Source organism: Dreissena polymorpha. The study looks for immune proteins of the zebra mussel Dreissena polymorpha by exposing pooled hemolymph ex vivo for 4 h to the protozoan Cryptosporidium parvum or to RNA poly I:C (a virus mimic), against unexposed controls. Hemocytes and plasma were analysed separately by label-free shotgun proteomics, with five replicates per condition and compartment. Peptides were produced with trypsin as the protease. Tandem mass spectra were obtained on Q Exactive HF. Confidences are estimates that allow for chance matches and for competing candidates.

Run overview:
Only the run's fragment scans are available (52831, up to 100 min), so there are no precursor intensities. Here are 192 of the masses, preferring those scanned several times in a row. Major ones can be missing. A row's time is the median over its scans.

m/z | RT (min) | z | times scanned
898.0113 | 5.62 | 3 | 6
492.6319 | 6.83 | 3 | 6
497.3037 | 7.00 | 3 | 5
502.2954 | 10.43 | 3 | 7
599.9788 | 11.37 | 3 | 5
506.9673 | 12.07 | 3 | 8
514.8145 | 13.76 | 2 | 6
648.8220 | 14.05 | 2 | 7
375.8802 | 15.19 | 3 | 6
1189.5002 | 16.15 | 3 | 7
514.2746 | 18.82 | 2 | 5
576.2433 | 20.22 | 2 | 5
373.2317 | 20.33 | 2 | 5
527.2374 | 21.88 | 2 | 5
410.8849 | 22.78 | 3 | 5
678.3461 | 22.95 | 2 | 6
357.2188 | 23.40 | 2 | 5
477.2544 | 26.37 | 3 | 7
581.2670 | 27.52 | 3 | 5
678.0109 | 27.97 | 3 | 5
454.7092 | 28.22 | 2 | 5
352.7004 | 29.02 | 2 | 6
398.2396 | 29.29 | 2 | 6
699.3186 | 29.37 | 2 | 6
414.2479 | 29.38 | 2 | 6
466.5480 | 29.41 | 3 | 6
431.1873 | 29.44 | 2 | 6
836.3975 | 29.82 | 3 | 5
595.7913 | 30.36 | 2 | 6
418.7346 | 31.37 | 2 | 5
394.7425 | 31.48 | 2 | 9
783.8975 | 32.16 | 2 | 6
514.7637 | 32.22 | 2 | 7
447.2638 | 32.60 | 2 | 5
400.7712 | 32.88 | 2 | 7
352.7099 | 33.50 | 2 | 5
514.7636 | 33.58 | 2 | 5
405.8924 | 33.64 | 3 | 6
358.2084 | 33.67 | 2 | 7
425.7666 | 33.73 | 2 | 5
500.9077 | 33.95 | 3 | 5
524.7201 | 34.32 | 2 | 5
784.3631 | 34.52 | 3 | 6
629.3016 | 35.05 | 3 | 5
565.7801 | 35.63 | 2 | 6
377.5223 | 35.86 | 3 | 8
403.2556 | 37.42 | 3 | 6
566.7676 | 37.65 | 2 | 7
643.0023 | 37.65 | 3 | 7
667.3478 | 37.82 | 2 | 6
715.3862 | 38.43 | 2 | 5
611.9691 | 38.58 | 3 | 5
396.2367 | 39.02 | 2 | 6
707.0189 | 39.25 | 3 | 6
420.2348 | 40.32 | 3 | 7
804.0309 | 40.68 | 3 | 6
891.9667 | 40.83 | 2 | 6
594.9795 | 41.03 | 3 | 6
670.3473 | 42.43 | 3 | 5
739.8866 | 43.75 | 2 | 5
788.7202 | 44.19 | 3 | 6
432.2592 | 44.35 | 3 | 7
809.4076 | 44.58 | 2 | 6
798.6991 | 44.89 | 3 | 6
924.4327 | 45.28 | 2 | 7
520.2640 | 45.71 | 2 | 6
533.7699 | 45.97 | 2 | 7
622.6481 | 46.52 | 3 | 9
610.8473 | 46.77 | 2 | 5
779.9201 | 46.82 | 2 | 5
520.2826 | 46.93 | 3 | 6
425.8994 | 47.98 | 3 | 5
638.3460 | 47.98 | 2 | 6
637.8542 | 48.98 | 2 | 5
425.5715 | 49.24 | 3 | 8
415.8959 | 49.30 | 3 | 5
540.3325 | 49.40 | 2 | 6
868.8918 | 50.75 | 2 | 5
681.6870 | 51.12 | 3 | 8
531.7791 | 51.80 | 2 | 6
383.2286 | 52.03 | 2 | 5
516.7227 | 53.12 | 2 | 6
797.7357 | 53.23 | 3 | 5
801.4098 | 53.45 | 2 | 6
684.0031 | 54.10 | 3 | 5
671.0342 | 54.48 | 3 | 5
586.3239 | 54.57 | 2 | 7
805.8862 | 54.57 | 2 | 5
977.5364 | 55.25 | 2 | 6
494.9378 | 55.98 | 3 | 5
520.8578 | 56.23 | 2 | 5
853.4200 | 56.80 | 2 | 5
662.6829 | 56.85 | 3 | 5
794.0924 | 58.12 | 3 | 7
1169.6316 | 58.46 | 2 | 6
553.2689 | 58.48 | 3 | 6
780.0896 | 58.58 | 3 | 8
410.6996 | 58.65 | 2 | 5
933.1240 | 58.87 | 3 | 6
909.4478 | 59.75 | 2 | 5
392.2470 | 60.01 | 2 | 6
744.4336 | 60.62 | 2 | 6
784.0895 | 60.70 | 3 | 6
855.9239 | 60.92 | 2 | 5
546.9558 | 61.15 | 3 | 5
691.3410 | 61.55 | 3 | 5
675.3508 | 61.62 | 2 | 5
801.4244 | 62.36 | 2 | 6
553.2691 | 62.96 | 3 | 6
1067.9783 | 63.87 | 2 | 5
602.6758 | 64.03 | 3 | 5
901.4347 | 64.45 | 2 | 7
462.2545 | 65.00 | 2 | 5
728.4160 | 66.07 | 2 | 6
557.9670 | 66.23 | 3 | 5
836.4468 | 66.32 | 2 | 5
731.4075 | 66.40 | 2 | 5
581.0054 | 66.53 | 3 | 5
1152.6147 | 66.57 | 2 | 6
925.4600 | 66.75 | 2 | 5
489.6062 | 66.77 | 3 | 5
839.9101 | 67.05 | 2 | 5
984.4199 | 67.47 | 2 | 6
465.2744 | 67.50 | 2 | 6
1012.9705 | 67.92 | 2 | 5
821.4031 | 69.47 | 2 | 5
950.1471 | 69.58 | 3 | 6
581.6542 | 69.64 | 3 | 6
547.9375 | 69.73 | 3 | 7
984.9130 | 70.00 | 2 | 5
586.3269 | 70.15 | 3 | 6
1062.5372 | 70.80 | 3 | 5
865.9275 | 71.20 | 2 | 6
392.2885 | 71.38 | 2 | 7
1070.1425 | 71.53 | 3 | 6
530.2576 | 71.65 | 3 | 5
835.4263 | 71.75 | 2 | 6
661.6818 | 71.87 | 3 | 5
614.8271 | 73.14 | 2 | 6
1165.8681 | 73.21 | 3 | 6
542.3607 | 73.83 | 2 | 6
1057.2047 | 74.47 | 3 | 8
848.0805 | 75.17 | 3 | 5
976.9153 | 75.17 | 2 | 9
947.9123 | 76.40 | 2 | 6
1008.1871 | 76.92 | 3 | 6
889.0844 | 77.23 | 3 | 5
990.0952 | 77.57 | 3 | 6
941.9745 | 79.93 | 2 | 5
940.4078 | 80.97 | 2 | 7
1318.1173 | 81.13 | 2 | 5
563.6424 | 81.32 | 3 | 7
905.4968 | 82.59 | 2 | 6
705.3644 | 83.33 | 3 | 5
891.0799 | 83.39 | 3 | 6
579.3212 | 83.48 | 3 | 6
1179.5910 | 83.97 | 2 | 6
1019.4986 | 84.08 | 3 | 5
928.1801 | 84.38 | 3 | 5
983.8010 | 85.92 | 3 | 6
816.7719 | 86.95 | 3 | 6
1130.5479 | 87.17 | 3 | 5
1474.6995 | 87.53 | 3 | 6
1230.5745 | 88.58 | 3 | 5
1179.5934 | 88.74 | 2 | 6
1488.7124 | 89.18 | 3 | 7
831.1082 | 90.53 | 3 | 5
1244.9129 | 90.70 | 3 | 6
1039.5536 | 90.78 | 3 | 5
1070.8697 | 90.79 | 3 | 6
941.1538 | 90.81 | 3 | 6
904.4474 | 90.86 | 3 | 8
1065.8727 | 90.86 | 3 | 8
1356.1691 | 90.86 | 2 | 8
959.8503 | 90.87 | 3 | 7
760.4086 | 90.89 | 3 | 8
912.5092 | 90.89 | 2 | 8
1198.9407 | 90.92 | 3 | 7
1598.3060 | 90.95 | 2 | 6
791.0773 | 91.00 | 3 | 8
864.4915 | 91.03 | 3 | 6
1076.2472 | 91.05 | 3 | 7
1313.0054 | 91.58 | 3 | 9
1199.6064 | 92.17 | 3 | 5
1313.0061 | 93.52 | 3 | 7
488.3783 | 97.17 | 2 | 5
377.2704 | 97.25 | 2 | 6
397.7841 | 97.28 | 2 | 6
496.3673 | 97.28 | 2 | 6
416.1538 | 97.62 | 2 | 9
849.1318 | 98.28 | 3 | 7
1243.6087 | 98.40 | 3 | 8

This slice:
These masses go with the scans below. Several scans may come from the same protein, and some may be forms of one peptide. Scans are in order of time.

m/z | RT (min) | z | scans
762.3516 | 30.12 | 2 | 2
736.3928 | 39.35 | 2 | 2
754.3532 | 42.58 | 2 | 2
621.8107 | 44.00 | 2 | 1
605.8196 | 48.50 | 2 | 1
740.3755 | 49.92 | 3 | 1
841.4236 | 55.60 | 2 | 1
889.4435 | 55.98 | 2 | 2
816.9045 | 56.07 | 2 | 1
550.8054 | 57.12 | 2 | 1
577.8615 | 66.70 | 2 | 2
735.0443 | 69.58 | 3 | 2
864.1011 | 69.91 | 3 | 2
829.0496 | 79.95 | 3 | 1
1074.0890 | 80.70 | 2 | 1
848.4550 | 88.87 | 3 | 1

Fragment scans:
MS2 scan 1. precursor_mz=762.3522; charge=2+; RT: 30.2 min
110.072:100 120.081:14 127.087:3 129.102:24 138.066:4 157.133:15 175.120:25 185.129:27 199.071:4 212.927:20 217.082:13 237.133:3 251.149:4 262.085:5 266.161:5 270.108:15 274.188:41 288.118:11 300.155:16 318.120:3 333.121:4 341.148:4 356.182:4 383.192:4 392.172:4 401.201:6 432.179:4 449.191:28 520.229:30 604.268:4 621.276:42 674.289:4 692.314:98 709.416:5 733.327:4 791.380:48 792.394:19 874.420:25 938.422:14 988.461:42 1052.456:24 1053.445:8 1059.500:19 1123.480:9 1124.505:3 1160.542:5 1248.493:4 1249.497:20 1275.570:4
Putative peptide: LADTANM[Oxidation]VATAGGC[Carbamidomethyl]R
Assignment confidence: 0.99
From: Vinculin (DPMN_012852, A0A9D4N7T8)
Fragment ions:
  692.314 y7
  791.380 y8
  621.276 y6
  988.461 y10-CH4SO
  520.229 y5
  449.191 y4
  185.129 b2
  874.420 y9-CH4SO
  175.120 y1
  1052.456 y10
  1059.500 y11-CH4SO
  300.155 b3
  270.108 internal ADT-H2O
  157.133 a2
  938.422 y9
  217.082 internal DT
  288.118 internal ADT
  1123.480 y11
  401.201 b4
  262.085 internal NM[Oxidation]
  1160.542 y12-CH4SO
  333.121 internal ANM[Oxidation]
  733.327 b7
  199.071 internal DT-H2O
  604.268 y12-NH3^2+
  392.172 y3
  1275.570 y13-CH4SO
  383.192 b4-H2O
  318.120 y2-NH3

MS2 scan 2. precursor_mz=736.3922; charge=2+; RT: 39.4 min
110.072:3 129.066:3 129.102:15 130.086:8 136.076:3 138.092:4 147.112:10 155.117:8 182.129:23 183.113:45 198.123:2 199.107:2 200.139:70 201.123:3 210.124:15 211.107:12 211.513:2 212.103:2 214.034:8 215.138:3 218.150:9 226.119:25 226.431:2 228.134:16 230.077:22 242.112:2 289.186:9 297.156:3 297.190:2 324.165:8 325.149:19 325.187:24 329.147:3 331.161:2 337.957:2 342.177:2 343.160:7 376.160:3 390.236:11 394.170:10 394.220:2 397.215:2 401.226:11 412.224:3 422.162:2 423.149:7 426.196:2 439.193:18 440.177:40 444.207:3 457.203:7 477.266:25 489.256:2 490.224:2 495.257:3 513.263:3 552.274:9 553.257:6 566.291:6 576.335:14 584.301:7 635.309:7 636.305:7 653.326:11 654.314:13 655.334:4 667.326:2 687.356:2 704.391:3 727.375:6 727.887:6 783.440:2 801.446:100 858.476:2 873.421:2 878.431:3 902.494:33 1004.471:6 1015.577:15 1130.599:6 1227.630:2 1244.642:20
Putative peptide: QVNDLTPQVSTAAK
Assignment confidence: 0.99
From: Vinculin (DPMN_012852, A0A9D4N7T8)
Fragment ions:
  801.446 y8
  200.139 a2
  440.177 b4-NH3
  902.494 y9
  477.266 y5
  226.119 internal PQ
  325.187 internal PQV
  230.077 internal ND
  1244.642 y12
  325.149 b3-NH3
  439.193 b4-H2O
  228.134 b2
  1015.577 y10
  129.102 y1-H2O
  210.124 b2-H2O
  576.335 y6
  654.314 b6-NH3
  211.107 b2-NH3
  653.326 b6-H2O
  390.236 y4
  401.226 y8^2+
  147.112 y1
  289.186 y3
  218.150 y2
  552.274 b5-H2O
  324.165 b3-H2O
  130.086 y1-NH3
  584.301 internal PQVSTA
  457.203 b4
  343.160 internal NDL
  1130.599 y11
  553.257 b5-NH3
  215.138 internal LT
  444.207 internal NDLT
  201.123 y2-NH3
  704.391 y7
  878.431 b8-H2O
  513.263 internal PQVST
  329.147 internal VND
  1227.630 y12-NH3
  331.161 internal STAA
  783.440 y8-H2O
  342.177 b3
  199.107 internal TP
  198.123 internal PQ-CO

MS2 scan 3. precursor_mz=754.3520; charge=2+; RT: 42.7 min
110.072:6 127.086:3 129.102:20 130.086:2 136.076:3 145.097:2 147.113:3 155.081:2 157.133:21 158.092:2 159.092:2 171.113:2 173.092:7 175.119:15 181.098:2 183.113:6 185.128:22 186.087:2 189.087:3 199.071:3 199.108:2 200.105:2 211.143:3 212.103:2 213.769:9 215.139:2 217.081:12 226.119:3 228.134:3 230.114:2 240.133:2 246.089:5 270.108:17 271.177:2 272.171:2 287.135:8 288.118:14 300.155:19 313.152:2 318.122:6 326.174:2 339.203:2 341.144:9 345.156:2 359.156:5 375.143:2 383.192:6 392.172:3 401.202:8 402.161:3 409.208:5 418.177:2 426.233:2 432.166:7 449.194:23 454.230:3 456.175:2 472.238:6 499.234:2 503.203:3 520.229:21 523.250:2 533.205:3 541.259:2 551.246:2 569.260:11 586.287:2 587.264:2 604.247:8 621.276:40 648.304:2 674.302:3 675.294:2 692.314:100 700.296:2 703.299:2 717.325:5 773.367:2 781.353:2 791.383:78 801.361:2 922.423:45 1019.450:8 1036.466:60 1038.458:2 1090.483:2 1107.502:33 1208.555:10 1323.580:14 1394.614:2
Compared with scan 1, this peptide measures about 16.00 Da lighter. Recurring here: scan 1's b4, y1, y3, y4, y5, y6, y7 and y8. Shifted by that mass: that scan's b7 to 717.325, y9 to 922.423, y10 to 1036.466, y11 to 1107.502.
Putative peptide: LADTANMVATAGGC[Carbamidomethyl]R
Assignment confidence: 0.99
From: Vinculin (DPMN_012852, A0A9D4N7T8)
Fragment ions:
  692.314 y7
  791.383 y8
  1036.466 y10
  922.423 y9
  621.276 y6
  1107.502 y11
  449.194 y4
  185.128 b2
  520.229 y5
  157.133 a2
  300.155 b3
  270.108 internal ADT-H2O
  175.119 y1
  1323.580 y13
  288.118 internal ADT
  217.081 internal DT
  569.260 b6-NH3
  1208.555 y12
  401.202 b4
  604.247 y6-NH3
  287.135 internal TAN
  432.166 y4-NH3
  173.092 internal TA
  383.192 b4-H2O
  472.238 b5
  318.122 y2-NH3
  359.156 internal ADTA
  246.089 internal NM
  717.325 b7
  189.087 internal DT-CO
  454.230 b5-H2O
  392.172 y3
  402.161 internal DTAN
  674.302 y7-H2O
  503.203 y5-NH3
  199.071 internal DT-H2O
  145.097 internal TA-CO
  675.294 y7-NH3
  1090.483 y11-NH3
  418.177 internal TANM
  158.092 y1-NH3
  586.287 b6
  700.296 b7-NH3
  1394.614 y14
  155.081 internal TA-H2O
  171.113 internal VA
  230.114 internal TAG
  773.367 y8-H2O
  345.156 internal NMV
  212.103 internal TAG-H2O
  186.087 internal AN
  375.143 y3-NH3

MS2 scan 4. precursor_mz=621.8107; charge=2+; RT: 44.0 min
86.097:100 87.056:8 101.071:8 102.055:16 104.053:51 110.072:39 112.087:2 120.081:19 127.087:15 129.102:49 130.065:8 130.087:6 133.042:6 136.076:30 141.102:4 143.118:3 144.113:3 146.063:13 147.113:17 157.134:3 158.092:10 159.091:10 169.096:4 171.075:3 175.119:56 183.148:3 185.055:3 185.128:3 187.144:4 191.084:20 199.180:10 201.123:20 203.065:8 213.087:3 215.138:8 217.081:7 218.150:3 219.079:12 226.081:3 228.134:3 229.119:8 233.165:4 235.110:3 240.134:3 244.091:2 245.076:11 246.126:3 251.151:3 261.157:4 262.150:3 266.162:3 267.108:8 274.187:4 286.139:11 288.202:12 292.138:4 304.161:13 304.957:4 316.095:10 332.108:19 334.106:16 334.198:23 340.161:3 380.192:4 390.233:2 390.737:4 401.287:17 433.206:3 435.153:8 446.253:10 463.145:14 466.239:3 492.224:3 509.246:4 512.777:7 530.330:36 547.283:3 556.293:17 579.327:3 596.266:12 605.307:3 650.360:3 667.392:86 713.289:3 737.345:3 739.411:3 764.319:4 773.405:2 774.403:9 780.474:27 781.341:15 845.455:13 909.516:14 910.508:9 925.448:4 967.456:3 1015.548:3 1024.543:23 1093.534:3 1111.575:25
Putative peptide: MSDEIHEIIR
Assignment confidence: 0.99
From: Vinculin (DPMN_012852, A0A9D4N7T8)
Fragment ions:
  86.097 imm(L/I)
  667.392 y5
  175.119 y1
  104.053 imm(M)
  110.072 imm(H)
  530.330 y4
  780.474 y6
  1111.575 y9
  1024.543 y8
  334.198 y5^2+
  191.084 a2
  332.108 internal SDE
  401.287 y3
  556.293 y9^2+
  334.106 b3
  102.055 imm(E)
  909.516 y7
  463.145 b4
  288.202 y2
  219.079 b2
  245.076 internal DE
  316.095 b3-H2O
  446.253 y7-H2O^2+
  158.092 y1-NH3
  203.065 internal SD
  435.153 a4
  267.108 internal HE
  217.081 internal DE-CO
  512.777 y8^2+
  380.192 internal EIH
  390.737 y6^2+
  251.151 internal IH
  185.055 internal SD-H2O
  547.283 y9-H2O^2+
  650.360 y5-NH3
  713.289 b6
  112.087 imm(R-NH3)

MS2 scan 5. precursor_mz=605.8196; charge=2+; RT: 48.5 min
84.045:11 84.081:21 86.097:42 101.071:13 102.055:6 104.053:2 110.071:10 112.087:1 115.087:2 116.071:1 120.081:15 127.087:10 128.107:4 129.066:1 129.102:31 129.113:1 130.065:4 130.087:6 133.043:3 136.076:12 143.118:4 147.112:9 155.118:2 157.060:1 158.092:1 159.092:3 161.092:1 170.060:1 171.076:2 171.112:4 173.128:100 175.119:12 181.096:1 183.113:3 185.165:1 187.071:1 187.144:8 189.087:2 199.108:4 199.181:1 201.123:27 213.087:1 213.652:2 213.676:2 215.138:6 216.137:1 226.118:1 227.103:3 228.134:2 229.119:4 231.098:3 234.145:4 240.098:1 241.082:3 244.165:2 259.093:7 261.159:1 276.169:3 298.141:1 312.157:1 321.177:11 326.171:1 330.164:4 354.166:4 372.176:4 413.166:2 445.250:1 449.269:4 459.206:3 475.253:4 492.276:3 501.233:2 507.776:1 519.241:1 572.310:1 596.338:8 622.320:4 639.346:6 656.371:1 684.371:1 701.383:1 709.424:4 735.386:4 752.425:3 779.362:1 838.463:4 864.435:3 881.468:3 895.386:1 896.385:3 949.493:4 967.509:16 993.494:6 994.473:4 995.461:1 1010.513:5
Putative peptide: TVEEIFK[Carbamyl]SSK
Assignment confidence: 0.90
From: Vinculin (DPMN_012852, A0A9D4N7T8)
Fragment ions:
  173.128 a2
  86.097 imm(L/I)
  129.102 y1-H2O
  201.123 b2
  84.081 imm(K-NH3)
  120.081 imm(F)
  321.177 y3
  84.045 imm(E-H2O)
  147.112 y1
  259.093 internal EE
  639.346 y5
  130.087 y1-NH3
  993.494 y8-NH3
  102.055 imm(E)
  1010.513 y8
  475.253 y4-NH3
  354.166 internal EEI-H2O
  229.119 internal VE
  234.145 y2
  622.320 y5-NH3
  330.164 b3
  372.176 internal EEI
  864.435 y7-NH3
  459.206 b4
  752.425 y6
  231.098 internal EE-CO
  241.082 internal EE-H2O
  492.276 y4
  183.113 b2-H2O
  881.468 y7
  519.241 internal EEIF
  261.159 internal IF
  216.137 y2-H2O
  312.157 b3-H2O

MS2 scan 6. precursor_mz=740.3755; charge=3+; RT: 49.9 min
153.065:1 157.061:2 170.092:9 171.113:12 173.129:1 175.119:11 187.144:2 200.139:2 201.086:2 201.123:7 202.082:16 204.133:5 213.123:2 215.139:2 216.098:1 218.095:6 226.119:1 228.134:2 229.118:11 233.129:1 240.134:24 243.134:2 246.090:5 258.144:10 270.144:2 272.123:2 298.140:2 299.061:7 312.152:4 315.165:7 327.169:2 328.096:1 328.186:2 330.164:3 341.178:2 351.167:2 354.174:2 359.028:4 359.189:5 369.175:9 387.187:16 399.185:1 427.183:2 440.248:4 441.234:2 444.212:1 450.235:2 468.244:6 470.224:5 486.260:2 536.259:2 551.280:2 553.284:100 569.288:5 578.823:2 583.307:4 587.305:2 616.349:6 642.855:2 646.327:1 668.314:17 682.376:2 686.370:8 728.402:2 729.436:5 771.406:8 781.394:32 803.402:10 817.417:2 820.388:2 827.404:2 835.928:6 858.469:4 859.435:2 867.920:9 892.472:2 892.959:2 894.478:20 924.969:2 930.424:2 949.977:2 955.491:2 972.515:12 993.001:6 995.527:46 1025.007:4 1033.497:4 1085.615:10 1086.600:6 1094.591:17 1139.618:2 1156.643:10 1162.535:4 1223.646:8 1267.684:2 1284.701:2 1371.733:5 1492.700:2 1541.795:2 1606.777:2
Putative peptide: AVSNLESM[Oxidation]SQALNELRQQGK
Assignment confidence: 0.99
From: Vinculin (DPMN_012852, A0A9D4N7T8)
Fragment ions:
  240.134 b3-H2O
  972.515 y8
  171.113 b2
  1085.615 y9
  803.402 y14^2+
  1156.643 y10
  258.144 b3
  867.920 y15^2+
  771.406 y14-CH4SO^2+
  686.370 y12^2+
  315.165 y3-NH3
  835.928 y15-CH4SO^2+
  468.244 b5-NH3
  993.001 y18-CH4SO^2+
  616.349 y5
  1371.733 y12
  729.436 y6
  204.133 y2
  858.469 y7
  1025.007 y18^2+
  312.152 internal LES-H2O
  330.164 internal LES
  1541.795 y14-CH4SO
  1284.701 y11
  354.174 b4-H2O
  955.491 y8-NH3
  578.823 y10^2+
  642.855 y11^2+
  1139.618 y10-NH3
  1267.684 y11-NH3

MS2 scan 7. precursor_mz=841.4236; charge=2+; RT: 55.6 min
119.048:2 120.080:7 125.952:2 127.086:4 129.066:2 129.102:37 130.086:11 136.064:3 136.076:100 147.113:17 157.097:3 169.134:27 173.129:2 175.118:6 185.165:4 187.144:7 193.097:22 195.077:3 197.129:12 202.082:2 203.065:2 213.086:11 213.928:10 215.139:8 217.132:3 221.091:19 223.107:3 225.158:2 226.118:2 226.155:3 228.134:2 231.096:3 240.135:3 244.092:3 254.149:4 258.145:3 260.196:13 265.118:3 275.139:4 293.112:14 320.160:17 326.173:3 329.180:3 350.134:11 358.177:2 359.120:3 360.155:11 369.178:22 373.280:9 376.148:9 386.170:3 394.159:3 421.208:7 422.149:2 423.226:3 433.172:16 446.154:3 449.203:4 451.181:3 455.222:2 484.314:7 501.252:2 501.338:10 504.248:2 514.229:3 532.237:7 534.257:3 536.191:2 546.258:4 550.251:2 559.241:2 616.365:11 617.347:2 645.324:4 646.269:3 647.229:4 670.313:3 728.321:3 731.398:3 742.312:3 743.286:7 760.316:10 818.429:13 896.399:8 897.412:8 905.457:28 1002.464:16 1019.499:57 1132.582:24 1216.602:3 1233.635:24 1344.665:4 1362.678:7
Putative peptide: VGYETINSSDDQILK
Assignment confidence: 0.90
From: Vinculin (DPMN_012852, A0A9D4N7T8)
Fragment ions:
  136.076 imm(Y)
  1019.499 y9
  129.102 a2
  905.457 y8
  1233.635 y11
  1132.582 y10
  193.097 internal GY-CO
  221.091 internal GY
  320.160 b3
  147.113 y1
  1002.464 y9-NH3
  293.112 internal YE
  818.429 y7
  260.196 y2
  197.129 internal TI-H2O
  130.086 y1-NH3
  616.365 y5
  213.086 internal ET-H2O
  350.134 internal GYE
  501.338 y4
  373.280 y3
  376.148 internal YET-H2O
  215.139 internal TI
  532.237 b5-H2O
  421.208 a4
  187.144 internal TI-CO
  1362.678 y12
  484.314 y4-NH3
  449.203 b4
  1344.665 y12-H2O
  645.324 b6-H2O
  265.118 internal YE-CO
  1216.602 y11-NH3
  244.092 internal DQ
  451.181 internal GYET
  231.096 internal ET
  394.159 internal YET
  157.097 b2
  446.154 internal SDDQ
  359.120 internal DDQ
  329.180 internal TIN
  731.398 y6
  202.082 internal NS
  550.251 b5
  228.134 internal IN
  501.252 y9-H2O^2+
  203.065 internal SD

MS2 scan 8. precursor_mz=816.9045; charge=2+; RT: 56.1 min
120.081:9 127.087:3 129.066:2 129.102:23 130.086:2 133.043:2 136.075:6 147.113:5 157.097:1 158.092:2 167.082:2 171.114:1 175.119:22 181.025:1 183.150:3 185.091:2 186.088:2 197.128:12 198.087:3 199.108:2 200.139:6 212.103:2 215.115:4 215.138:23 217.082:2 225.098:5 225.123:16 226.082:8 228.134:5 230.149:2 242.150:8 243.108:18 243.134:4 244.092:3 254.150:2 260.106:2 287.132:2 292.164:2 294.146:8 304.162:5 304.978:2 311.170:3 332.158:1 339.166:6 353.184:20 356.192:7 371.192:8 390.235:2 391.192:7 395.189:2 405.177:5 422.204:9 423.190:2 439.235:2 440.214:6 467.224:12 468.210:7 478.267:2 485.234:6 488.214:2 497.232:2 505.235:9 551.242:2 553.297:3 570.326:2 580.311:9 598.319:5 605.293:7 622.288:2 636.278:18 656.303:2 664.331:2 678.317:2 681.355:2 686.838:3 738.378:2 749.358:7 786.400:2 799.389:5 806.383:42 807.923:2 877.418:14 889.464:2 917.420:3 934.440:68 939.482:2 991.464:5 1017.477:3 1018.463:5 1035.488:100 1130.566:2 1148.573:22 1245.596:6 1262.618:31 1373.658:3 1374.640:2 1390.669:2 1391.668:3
Putative peptide: ELQNLTGAGIMNSER
Assignment confidence: 0.99
From: Vinculin (DPMN_012852, A0A9D4N7T8)
Fragment ions:
  1035.488 y10
  934.440 y9
  806.383 y7
  1262.618 y12
  215.138 a2
  175.119 y1
  1148.573 y11
  353.184 b3-H2O
  636.278 y5
  243.108 internal QN
  225.123 b2-H2O
  877.418 y8
  467.224 b4-H2O
  505.235 y4
  580.311 b5-H2O
  242.150 internal LQ
  371.192 b3
  468.210 b4-NH3
  356.192 internal LQN
  391.192 y3
  749.358 y6
  485.234 b4
  1245.596 y12-NH3
  200.139 internal NL-CO
  228.134 internal NL
  1018.463 y10-NH3
  598.319 b5
  304.162 y2
  243.134 b2
  215.115 internal QN-CO
  1017.477 y10-H2O
  686.838 y13-H2O^2+
  917.420 y9-NH3
  1391.668 y13 13C
  1373.658 y13-NH3
  129.066 internal GA
  681.355 b6-H2O
  488.214 y4-NH3
  1130.566 y11-H2O
  158.092 y1-NH3
  287.132 y2-NH3
  1390.669 y13
  186.088 internal GAG
  570.326 a5
  217.082 internal SE
  738.378 b7-H2O
  171.114 internal GI

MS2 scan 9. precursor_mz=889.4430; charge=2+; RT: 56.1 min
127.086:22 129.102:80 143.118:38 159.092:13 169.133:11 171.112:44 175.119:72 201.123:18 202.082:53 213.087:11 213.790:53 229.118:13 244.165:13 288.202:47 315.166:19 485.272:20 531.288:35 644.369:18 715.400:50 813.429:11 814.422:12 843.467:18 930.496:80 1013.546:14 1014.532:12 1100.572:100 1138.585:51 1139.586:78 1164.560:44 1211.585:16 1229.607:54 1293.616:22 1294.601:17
Compared with scan 6, the neutral mass is about 441.23 Da lighter. Recurring here: that scan's b2. Shifted by that mass: scan 6's y5 to 175.119 (y1 here), y6 to 288.202 (y2 here), y8 to 531.288 (y4 here), y9 to 644.369 (y5 here), y10 to 715.400 (y6 here).
Putative peptide: AVSNLESM[Oxidation]SQALNELR
Assignment confidence: 0.99
From: Vinculin (DPMN_012852, A0A9D4N7T8)
Fragment ions:
  1100.572 y10-CH4SO
  930.496 y8
  175.119 y1
  1229.607 y11-CH4SO
  202.082 internal SN
  715.400 y6
  288.202 y2
  171.112 b2
  1164.560 y10
  143.118 a2
  531.288 y4
  1293.616 y11
  485.272 b5
  315.166 internal SNL
  644.369 y5
  843.467 y7

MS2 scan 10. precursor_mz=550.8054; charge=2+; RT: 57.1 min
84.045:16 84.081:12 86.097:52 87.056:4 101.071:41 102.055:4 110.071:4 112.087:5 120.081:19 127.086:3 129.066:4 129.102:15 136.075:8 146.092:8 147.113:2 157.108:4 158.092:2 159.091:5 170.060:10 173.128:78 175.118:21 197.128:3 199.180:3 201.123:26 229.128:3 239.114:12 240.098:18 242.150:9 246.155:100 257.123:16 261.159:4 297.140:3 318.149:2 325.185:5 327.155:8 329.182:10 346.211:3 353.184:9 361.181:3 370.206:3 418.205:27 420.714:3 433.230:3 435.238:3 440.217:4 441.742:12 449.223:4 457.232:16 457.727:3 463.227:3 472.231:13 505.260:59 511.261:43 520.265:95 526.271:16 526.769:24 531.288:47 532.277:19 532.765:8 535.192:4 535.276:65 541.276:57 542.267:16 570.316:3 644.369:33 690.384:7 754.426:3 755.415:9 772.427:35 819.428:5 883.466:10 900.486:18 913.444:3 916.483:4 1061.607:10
Putative peptide: SLQQILGDAR
Assignment confidence: 0.99
From: Vinculin (DPMN_012852, A0A9D4N7T8)
Fragment ions:
  246.155 y2
  173.128 a2
  86.097 imm(L/I)
  531.288 y5
  101.071 imm(Q)
  772.427 y7
  644.369 y6
  418.205 y4
  201.123 b2
  175.118 y1
  900.486 y8
  84.045 imm(Q-NH3)
  257.123 internal QQ
  457.232 b4
  441.742 y8-H2O^2+
  883.466 y8-NH3
  329.182 b3
  242.150 internal LQ
  112.087 imm(R-NH3)
  157.108 y1-H2O
  440.217 b4-NH3
  570.316 b5
  229.128 y2-NH3
  754.426 y7-H2O
  370.206 internal LQQ
  361.181 y3
  158.092 y1-NH3

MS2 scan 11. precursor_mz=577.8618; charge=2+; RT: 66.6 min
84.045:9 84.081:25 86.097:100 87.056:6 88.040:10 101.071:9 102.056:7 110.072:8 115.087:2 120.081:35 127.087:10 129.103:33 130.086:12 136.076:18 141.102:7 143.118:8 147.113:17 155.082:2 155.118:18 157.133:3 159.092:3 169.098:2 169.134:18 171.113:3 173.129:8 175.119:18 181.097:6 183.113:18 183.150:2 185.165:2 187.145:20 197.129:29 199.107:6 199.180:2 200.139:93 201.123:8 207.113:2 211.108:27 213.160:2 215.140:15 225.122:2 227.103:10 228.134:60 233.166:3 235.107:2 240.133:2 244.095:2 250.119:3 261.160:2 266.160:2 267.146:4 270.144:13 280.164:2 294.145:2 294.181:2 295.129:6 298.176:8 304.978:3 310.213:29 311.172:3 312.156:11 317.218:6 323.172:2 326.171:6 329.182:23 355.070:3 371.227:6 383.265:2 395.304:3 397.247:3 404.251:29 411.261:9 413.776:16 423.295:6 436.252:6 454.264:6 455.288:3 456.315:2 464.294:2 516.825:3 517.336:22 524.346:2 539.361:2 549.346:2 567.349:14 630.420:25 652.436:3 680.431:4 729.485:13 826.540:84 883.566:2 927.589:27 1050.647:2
Putative peptide: NLTPVLISGIK
Assignment confidence: 0.99
From: Vinculin (DPMN_012852, A0A9D4N7T8)
Fragment ions:
  86.097 imm(L/I)
  200.139 a2
  826.540 y8
  228.134 b2
  129.103 y1-H2O
  404.251 y4
  310.213 internal PVL
  197.129 internal PV
  211.108 b2-NH3
  927.589 y9
  84.081 imm(K-NH3)
  630.420 y6
  329.182 b3
  517.336 y5
  187.145 internal LT-CO
  169.134 internal PV-CO
  183.113 internal IS-H2O
  147.113 y1
  413.776 y8^2+
  215.140 internal LT
  567.349 internal PVLISG
  729.485 y7
  130.086 y1-NH3
  312.156 b3-NH3
  411.261 internal LTPV
  173.129 internal IS-CO
  298.176 internal TPV
  143.118 internal GI-CO
  201.123 internal IS
  199.107 internal TP
  371.227 internal LISG
  87.056 a1
  317.218 y3
  423.295 internal PVLI
  181.097 internal TP-H2O
  455.288 y9-H2O^2+
  171.113 internal GI
  311.172 b3-H2O
  185.165 internal VL-CO
  280.164 internal TPV-H2O
  464.294 y9^2+
  213.160 internal VL

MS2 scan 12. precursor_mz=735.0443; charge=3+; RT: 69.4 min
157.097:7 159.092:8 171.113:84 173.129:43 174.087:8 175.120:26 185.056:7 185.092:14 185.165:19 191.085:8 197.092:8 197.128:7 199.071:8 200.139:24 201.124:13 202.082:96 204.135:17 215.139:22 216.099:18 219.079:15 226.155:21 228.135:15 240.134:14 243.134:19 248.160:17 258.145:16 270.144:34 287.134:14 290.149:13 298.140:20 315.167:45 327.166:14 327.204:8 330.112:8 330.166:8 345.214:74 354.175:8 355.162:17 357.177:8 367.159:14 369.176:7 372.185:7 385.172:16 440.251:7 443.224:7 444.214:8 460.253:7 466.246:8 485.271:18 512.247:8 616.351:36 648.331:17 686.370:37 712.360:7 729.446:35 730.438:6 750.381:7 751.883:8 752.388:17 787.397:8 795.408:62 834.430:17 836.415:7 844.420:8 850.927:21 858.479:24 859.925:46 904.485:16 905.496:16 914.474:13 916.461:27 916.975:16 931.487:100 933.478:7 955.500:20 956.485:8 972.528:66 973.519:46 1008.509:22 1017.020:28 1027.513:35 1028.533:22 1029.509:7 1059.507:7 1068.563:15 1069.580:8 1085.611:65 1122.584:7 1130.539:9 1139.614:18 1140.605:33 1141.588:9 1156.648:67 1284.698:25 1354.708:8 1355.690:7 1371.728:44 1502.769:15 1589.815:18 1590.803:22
Against scan 6, this peptide measures about 15.99 Da lighter. The peaks in common include scan 6's y6, y7, y8, y9, y10, y11, y12 and y12^2+. Shifted by that mass, divided by the ion's charge: that scan's y14^2+ to 795.408, y15^2+ to 859.925, y18^2+ to 1017.020.
Putative peptide: AVSNLESMSQALNELRQQGK
Assignment confidence: 0.99
From: Vinculin (DPMN_012852, A0A9D4N7T8)
Fragment ions:
  202.082 internal SN
  171.113 b2
  1156.648 y10
  972.528 y8
  1085.611 y9
  795.408 y14^2+
  859.925 y15^2+
  315.167 y3-NH3
  1371.728 y12
  686.370 y12^2+
  616.351 y5
  729.446 y6
  1017.020 y18^2+
  916.461 y16^2+
  1284.698 y11
  858.479 y7
  200.139 internal NL-CO
  1008.509 y18-NH3^2+
  215.139 internal LE-CO
  850.927 y15-H2O^2+
  955.500 y8-NH3
  243.134 internal LE
  1589.815 y14
  1139.614 y10-NH3
  216.099 internal SQ
  485.271 b5
  355.162 b4-NH3
  204.135 y2
  258.145 b3
  1502.769 y13
  1068.563 y9-NH3
  228.135 internal NL
  219.079 internal SM
  240.134 b3-H2O
  287.134 internal SQA
  1354.708 y12-NH3
  354.175 b4-H2O
  330.166 internal LES
  751.883 y13^2+
  174.087 internal SN-CO
  357.177 internal NLE
  191.085 internal SM-CO
  460.253 y4
  372.185 b4
  443.224 y4-NH3

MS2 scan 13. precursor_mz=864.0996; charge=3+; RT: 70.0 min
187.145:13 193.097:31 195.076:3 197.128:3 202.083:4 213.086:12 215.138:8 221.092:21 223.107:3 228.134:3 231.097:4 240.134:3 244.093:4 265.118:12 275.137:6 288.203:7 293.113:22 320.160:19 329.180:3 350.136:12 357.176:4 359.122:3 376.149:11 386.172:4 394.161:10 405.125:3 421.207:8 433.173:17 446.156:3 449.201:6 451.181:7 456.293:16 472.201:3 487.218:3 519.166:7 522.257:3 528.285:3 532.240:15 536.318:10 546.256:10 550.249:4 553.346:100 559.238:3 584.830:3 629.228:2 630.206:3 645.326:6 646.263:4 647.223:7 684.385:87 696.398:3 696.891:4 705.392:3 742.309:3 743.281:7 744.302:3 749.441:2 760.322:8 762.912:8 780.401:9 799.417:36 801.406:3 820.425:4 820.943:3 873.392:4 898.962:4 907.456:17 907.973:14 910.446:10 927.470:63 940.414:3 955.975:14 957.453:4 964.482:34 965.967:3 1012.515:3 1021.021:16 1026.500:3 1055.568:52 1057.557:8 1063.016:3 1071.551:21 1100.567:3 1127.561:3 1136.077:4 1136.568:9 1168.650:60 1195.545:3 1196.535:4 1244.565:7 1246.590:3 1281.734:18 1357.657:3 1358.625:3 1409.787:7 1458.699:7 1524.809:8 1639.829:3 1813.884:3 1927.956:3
Against scan 7, this peptide measures about 908.44 Da heavier. Recurring here: scan 7's b3, b4 and b5. Shifted by that mass: that scan's y1 to 1055.568 (y9 here), y2 to 1168.650 (y10 here), y3 to 1281.734 (y11 here), y4 to 1409.787 (y12 here), y5 to 1524.809 (y13 here).
Putative peptide: VGYETINSSDDQILKQDMPPALR
Assignment confidence: 0.99
From: Vinculin (DPMN_012852, A0A9D4N7T8)
Fragment ions:
  553.346 y5
  684.385 y6
  927.470 y8
  1168.650 y10
  1055.568 y9
  799.417 y7
  964.482 y17^2+
  193.097 internal GY-CO
  293.113 internal YE
  1071.551 y19^2+
  221.092 internal GY
  320.160 b3
  1281.734 y11
  907.456 y16^2+
  456.293 y4
  1021.021 y18^2+
  532.240 b5-H2O
  955.975 y17-NH3^2+
  187.145 internal TI-CO
  213.086 internal ET-H2O
  265.118 internal YE-CO
  350.136 internal GYE
  376.149 internal YET-H2O
  394.161 internal YET
  910.446 y8-NH3
  536.318 y5-NH3
  421.207 a4
  762.912 y13^2+
  1524.809 y13
  215.138 internal TI
  1409.787 y12
  288.203 y2
  451.181 internal GYET
  449.201 b4
  645.326 b6-H2O
  231.097 internal ET
  550.249 b5
  202.083 internal NS
  244.093 internal DQ
  820.425 y14^2+
  1136.077 y20^2+
  357.176 internal DQI
  696.891 y12-NH3^2+
  1127.561 y20-NH3^2+
  359.122 internal DDQ
  197.128 internal TI-H2O
  1639.829 y14
  1012.515 y18-NH3^2+
  1927.956 y17
  329.180 internal TIN
  528.285 y9^2+
  1063.016 y19-NH3^2+
  705.392 y12^2+
  405.125 internal SSDD
  522.257 a5
  696.398 y12-H2O^2+
  228.134 internal IN
  472.201 internal DDQI
  1813.884 y16
  584.830 y10^2+

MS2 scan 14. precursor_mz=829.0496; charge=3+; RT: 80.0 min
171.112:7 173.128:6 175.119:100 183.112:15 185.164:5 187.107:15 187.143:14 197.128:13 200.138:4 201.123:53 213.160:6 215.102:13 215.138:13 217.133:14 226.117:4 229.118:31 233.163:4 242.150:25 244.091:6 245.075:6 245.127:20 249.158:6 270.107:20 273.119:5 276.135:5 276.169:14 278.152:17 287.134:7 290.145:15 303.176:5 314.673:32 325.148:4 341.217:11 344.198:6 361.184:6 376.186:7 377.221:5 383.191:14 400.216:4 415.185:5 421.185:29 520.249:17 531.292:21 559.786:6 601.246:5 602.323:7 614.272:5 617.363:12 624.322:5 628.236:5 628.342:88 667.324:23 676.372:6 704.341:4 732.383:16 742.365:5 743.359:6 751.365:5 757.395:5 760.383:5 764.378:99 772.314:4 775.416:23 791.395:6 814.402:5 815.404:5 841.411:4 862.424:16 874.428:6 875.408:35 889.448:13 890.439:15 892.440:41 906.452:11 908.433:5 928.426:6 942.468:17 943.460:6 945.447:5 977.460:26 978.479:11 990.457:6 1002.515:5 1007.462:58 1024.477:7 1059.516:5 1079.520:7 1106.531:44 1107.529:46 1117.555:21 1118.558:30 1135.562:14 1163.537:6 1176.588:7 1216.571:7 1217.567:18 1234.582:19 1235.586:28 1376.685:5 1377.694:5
Putative peptide: VLQLTTYDEEEWDADDLAVMK as its M+1 isotope
Assignment confidence: 0.80
Other contenders: VLQ[Deamidated]LTTYDEEEWDADDLAVMK 0.10
From: Vinculin (DPMN_012852, A0A9D4N7T8)
Fragment ions, taking the likeliest candidate:
  977.460 y9
  278.152 y2
  862.424 y8
  341.217 b3
  676.372 y6
  1163.537 y10
  213.160 b2
  791.395 y7
  377.221 y3
  185.164 a2

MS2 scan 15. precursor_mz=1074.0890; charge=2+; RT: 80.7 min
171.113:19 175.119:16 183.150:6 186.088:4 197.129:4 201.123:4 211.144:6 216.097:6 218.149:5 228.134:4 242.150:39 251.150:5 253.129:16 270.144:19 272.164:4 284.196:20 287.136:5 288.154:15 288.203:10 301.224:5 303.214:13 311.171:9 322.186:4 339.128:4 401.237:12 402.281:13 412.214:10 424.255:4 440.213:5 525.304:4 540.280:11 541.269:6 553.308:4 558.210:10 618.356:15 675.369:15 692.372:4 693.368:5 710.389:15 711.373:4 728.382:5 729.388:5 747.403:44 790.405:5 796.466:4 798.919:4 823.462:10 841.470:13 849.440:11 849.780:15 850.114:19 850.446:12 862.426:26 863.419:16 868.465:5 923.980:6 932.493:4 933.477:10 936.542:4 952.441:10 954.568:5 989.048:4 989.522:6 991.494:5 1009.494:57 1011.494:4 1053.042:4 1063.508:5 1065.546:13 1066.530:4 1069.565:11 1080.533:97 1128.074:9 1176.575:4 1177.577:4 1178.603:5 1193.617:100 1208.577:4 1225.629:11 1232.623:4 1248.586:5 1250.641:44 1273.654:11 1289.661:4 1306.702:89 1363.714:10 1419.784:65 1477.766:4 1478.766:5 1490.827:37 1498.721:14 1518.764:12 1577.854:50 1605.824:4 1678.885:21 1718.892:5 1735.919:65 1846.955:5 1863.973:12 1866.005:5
Putative peptide: GILQGTSALLLAFDESEVRK
Assignment confidence: 0.99
From: Vinculin (DPMN_012852, A0A9D4N7T8)
Fragment ions:
  1193.617 y10
  1080.533 y9
  1306.702 y11
  1419.784 y12
  1735.919 y16
  1009.494 y8
  1577.854 y14
  747.403 y6
  242.150 internal LQ
  1490.827 y13
  862.426 y7
  1678.885 y15
  284.196 b3
  171.113 b2
  618.356 y5
  710.389 y12^2+
  402.281 y3
  841.470 b9
  303.214 y2
  1863.973 y17
  823.462 b9-H2O
  923.980 y17-NH3^2+
  1063.508 y9-NH3
  1718.892 y16-NH3
  729.388 y6-H2O
  287.136 internal QGT
  1846.955 y17-NH3
  954.568 b10
  991.494 y8-H2O
  868.465 y16^2+
  1177.577 y10-NH3 13C
  1176.575 y10-NH3
  932.493 y17^2+
  1289.661 y11-NH3
  989.048 y18^2+
  936.542 b10-H2O
  711.373 b8-NH3
  186.088 internal QG

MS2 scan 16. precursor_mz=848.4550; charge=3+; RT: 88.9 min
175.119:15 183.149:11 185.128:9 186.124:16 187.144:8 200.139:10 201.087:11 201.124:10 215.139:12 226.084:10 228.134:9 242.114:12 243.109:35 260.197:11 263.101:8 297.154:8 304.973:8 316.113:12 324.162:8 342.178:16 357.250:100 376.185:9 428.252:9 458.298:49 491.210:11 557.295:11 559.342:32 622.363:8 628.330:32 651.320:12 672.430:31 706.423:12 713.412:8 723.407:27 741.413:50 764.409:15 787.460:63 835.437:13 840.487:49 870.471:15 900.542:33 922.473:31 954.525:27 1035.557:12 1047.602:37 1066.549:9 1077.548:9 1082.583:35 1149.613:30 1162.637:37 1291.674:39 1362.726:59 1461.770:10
Putative peptide: GKIEEALVNQVAEDFIDITTPLK
Assignment confidence: 0.99
From: Vinculin (DPMN_012852, A0A9D4N7T8)
Fragment ions:
  357.250 y3
  787.460 y7
  1362.726 y12
  741.413 b7
  840.487 b8
  458.298 y4
  1291.674 y11
  1162.637 y10
  1047.602 y9
  243.109 internal NQ
  1082.583 b10
  900.542 y8
  559.342 y5
  628.330 b6
  672.430 y6
  723.407 b7-H2O
  954.525 b9
  186.124 b2
  342.178 internal VNQ
  215.139 internal IT
  316.113 internal AED
  201.087 internal EA
  260.197 y2
  557.295 b5
  1461.770 y13
  200.139 internal QV-CO
  428.252 b4
  228.134 internal QV
  376.185 internal DFI
  185.128 internal AL
  187.144 internal IT-CO
  263.101 internal DF

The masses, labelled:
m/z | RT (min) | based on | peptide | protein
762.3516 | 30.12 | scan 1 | LADTANM[Oxidation]VATAGGC[Carbamidomethyl]R | Vinculin (A0A9D4N7T8)
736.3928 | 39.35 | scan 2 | QVNDLTPQVSTAAK | Vinculin (A0A9D4N7T8)
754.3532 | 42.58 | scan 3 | LADTANMVATAGGC[Carbamidomethyl]R | Vinculin (A0A9D4N7T8)
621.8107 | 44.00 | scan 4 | MSDEIHEIIR | Vinculin (A0A9D4N7T8)
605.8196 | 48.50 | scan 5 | TVEEIFK[Carbamyl]SSK | Vinculin (A0A9D4N7T8)
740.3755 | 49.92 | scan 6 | AVSNLESM[Oxidation]SQALNELRQQGK | Vinculin (A0A9D4N7T8)
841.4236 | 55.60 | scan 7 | VGYETINSSDDQILK | Vinculin (A0A9D4N7T8)
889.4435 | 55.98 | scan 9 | AVSNLESM[Oxidation]SQALNELR | Vinculin (A0A9D4N7T8)
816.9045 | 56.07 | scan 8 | ELQNLTGAGIMNSER | Vinculin (A0A9D4N7T8)
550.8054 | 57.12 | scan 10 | SLQQILGDAR | Vinculin (A0A9D4N7T8)
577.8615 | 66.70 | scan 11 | NLTPVLISGIK | Vinculin (A0A9D4N7T8)
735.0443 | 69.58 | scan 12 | AVSNLESMSQALNELRQQGK | Vinculin (A0A9D4N7T8)
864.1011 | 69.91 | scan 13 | VGYETINSSDDQILKQDMPPALR | Vinculin (A0A9D4N7T8)
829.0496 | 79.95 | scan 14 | VLQLTTYDEEEWDADDLAVMK as its M+1 isotope (uncertain) | Vinculin (A0A9D4N7T8)
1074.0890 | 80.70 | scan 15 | GILQGTSALLLAFDESEVRK | Vinculin (A0A9D4N7T8)
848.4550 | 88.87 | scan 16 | GKIEEALVNQVAEDFIDITTPLK | Vinculin (A0A9D4N7T8)

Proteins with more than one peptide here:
- Scans 1, 2, 3, 4, 5, 6, 7, 8, 9, 10, 11, 12, 13, 14, 15 and 16: 14 peptides of Vinculin (DPMN_012852, A0A9D4N7T8). These scans cover residues 37-59, 94-113, 180-190, 216-246, 277-286, 304-323, 342-356, 458-480, 513-527 and 531-554 of its 1009 residues.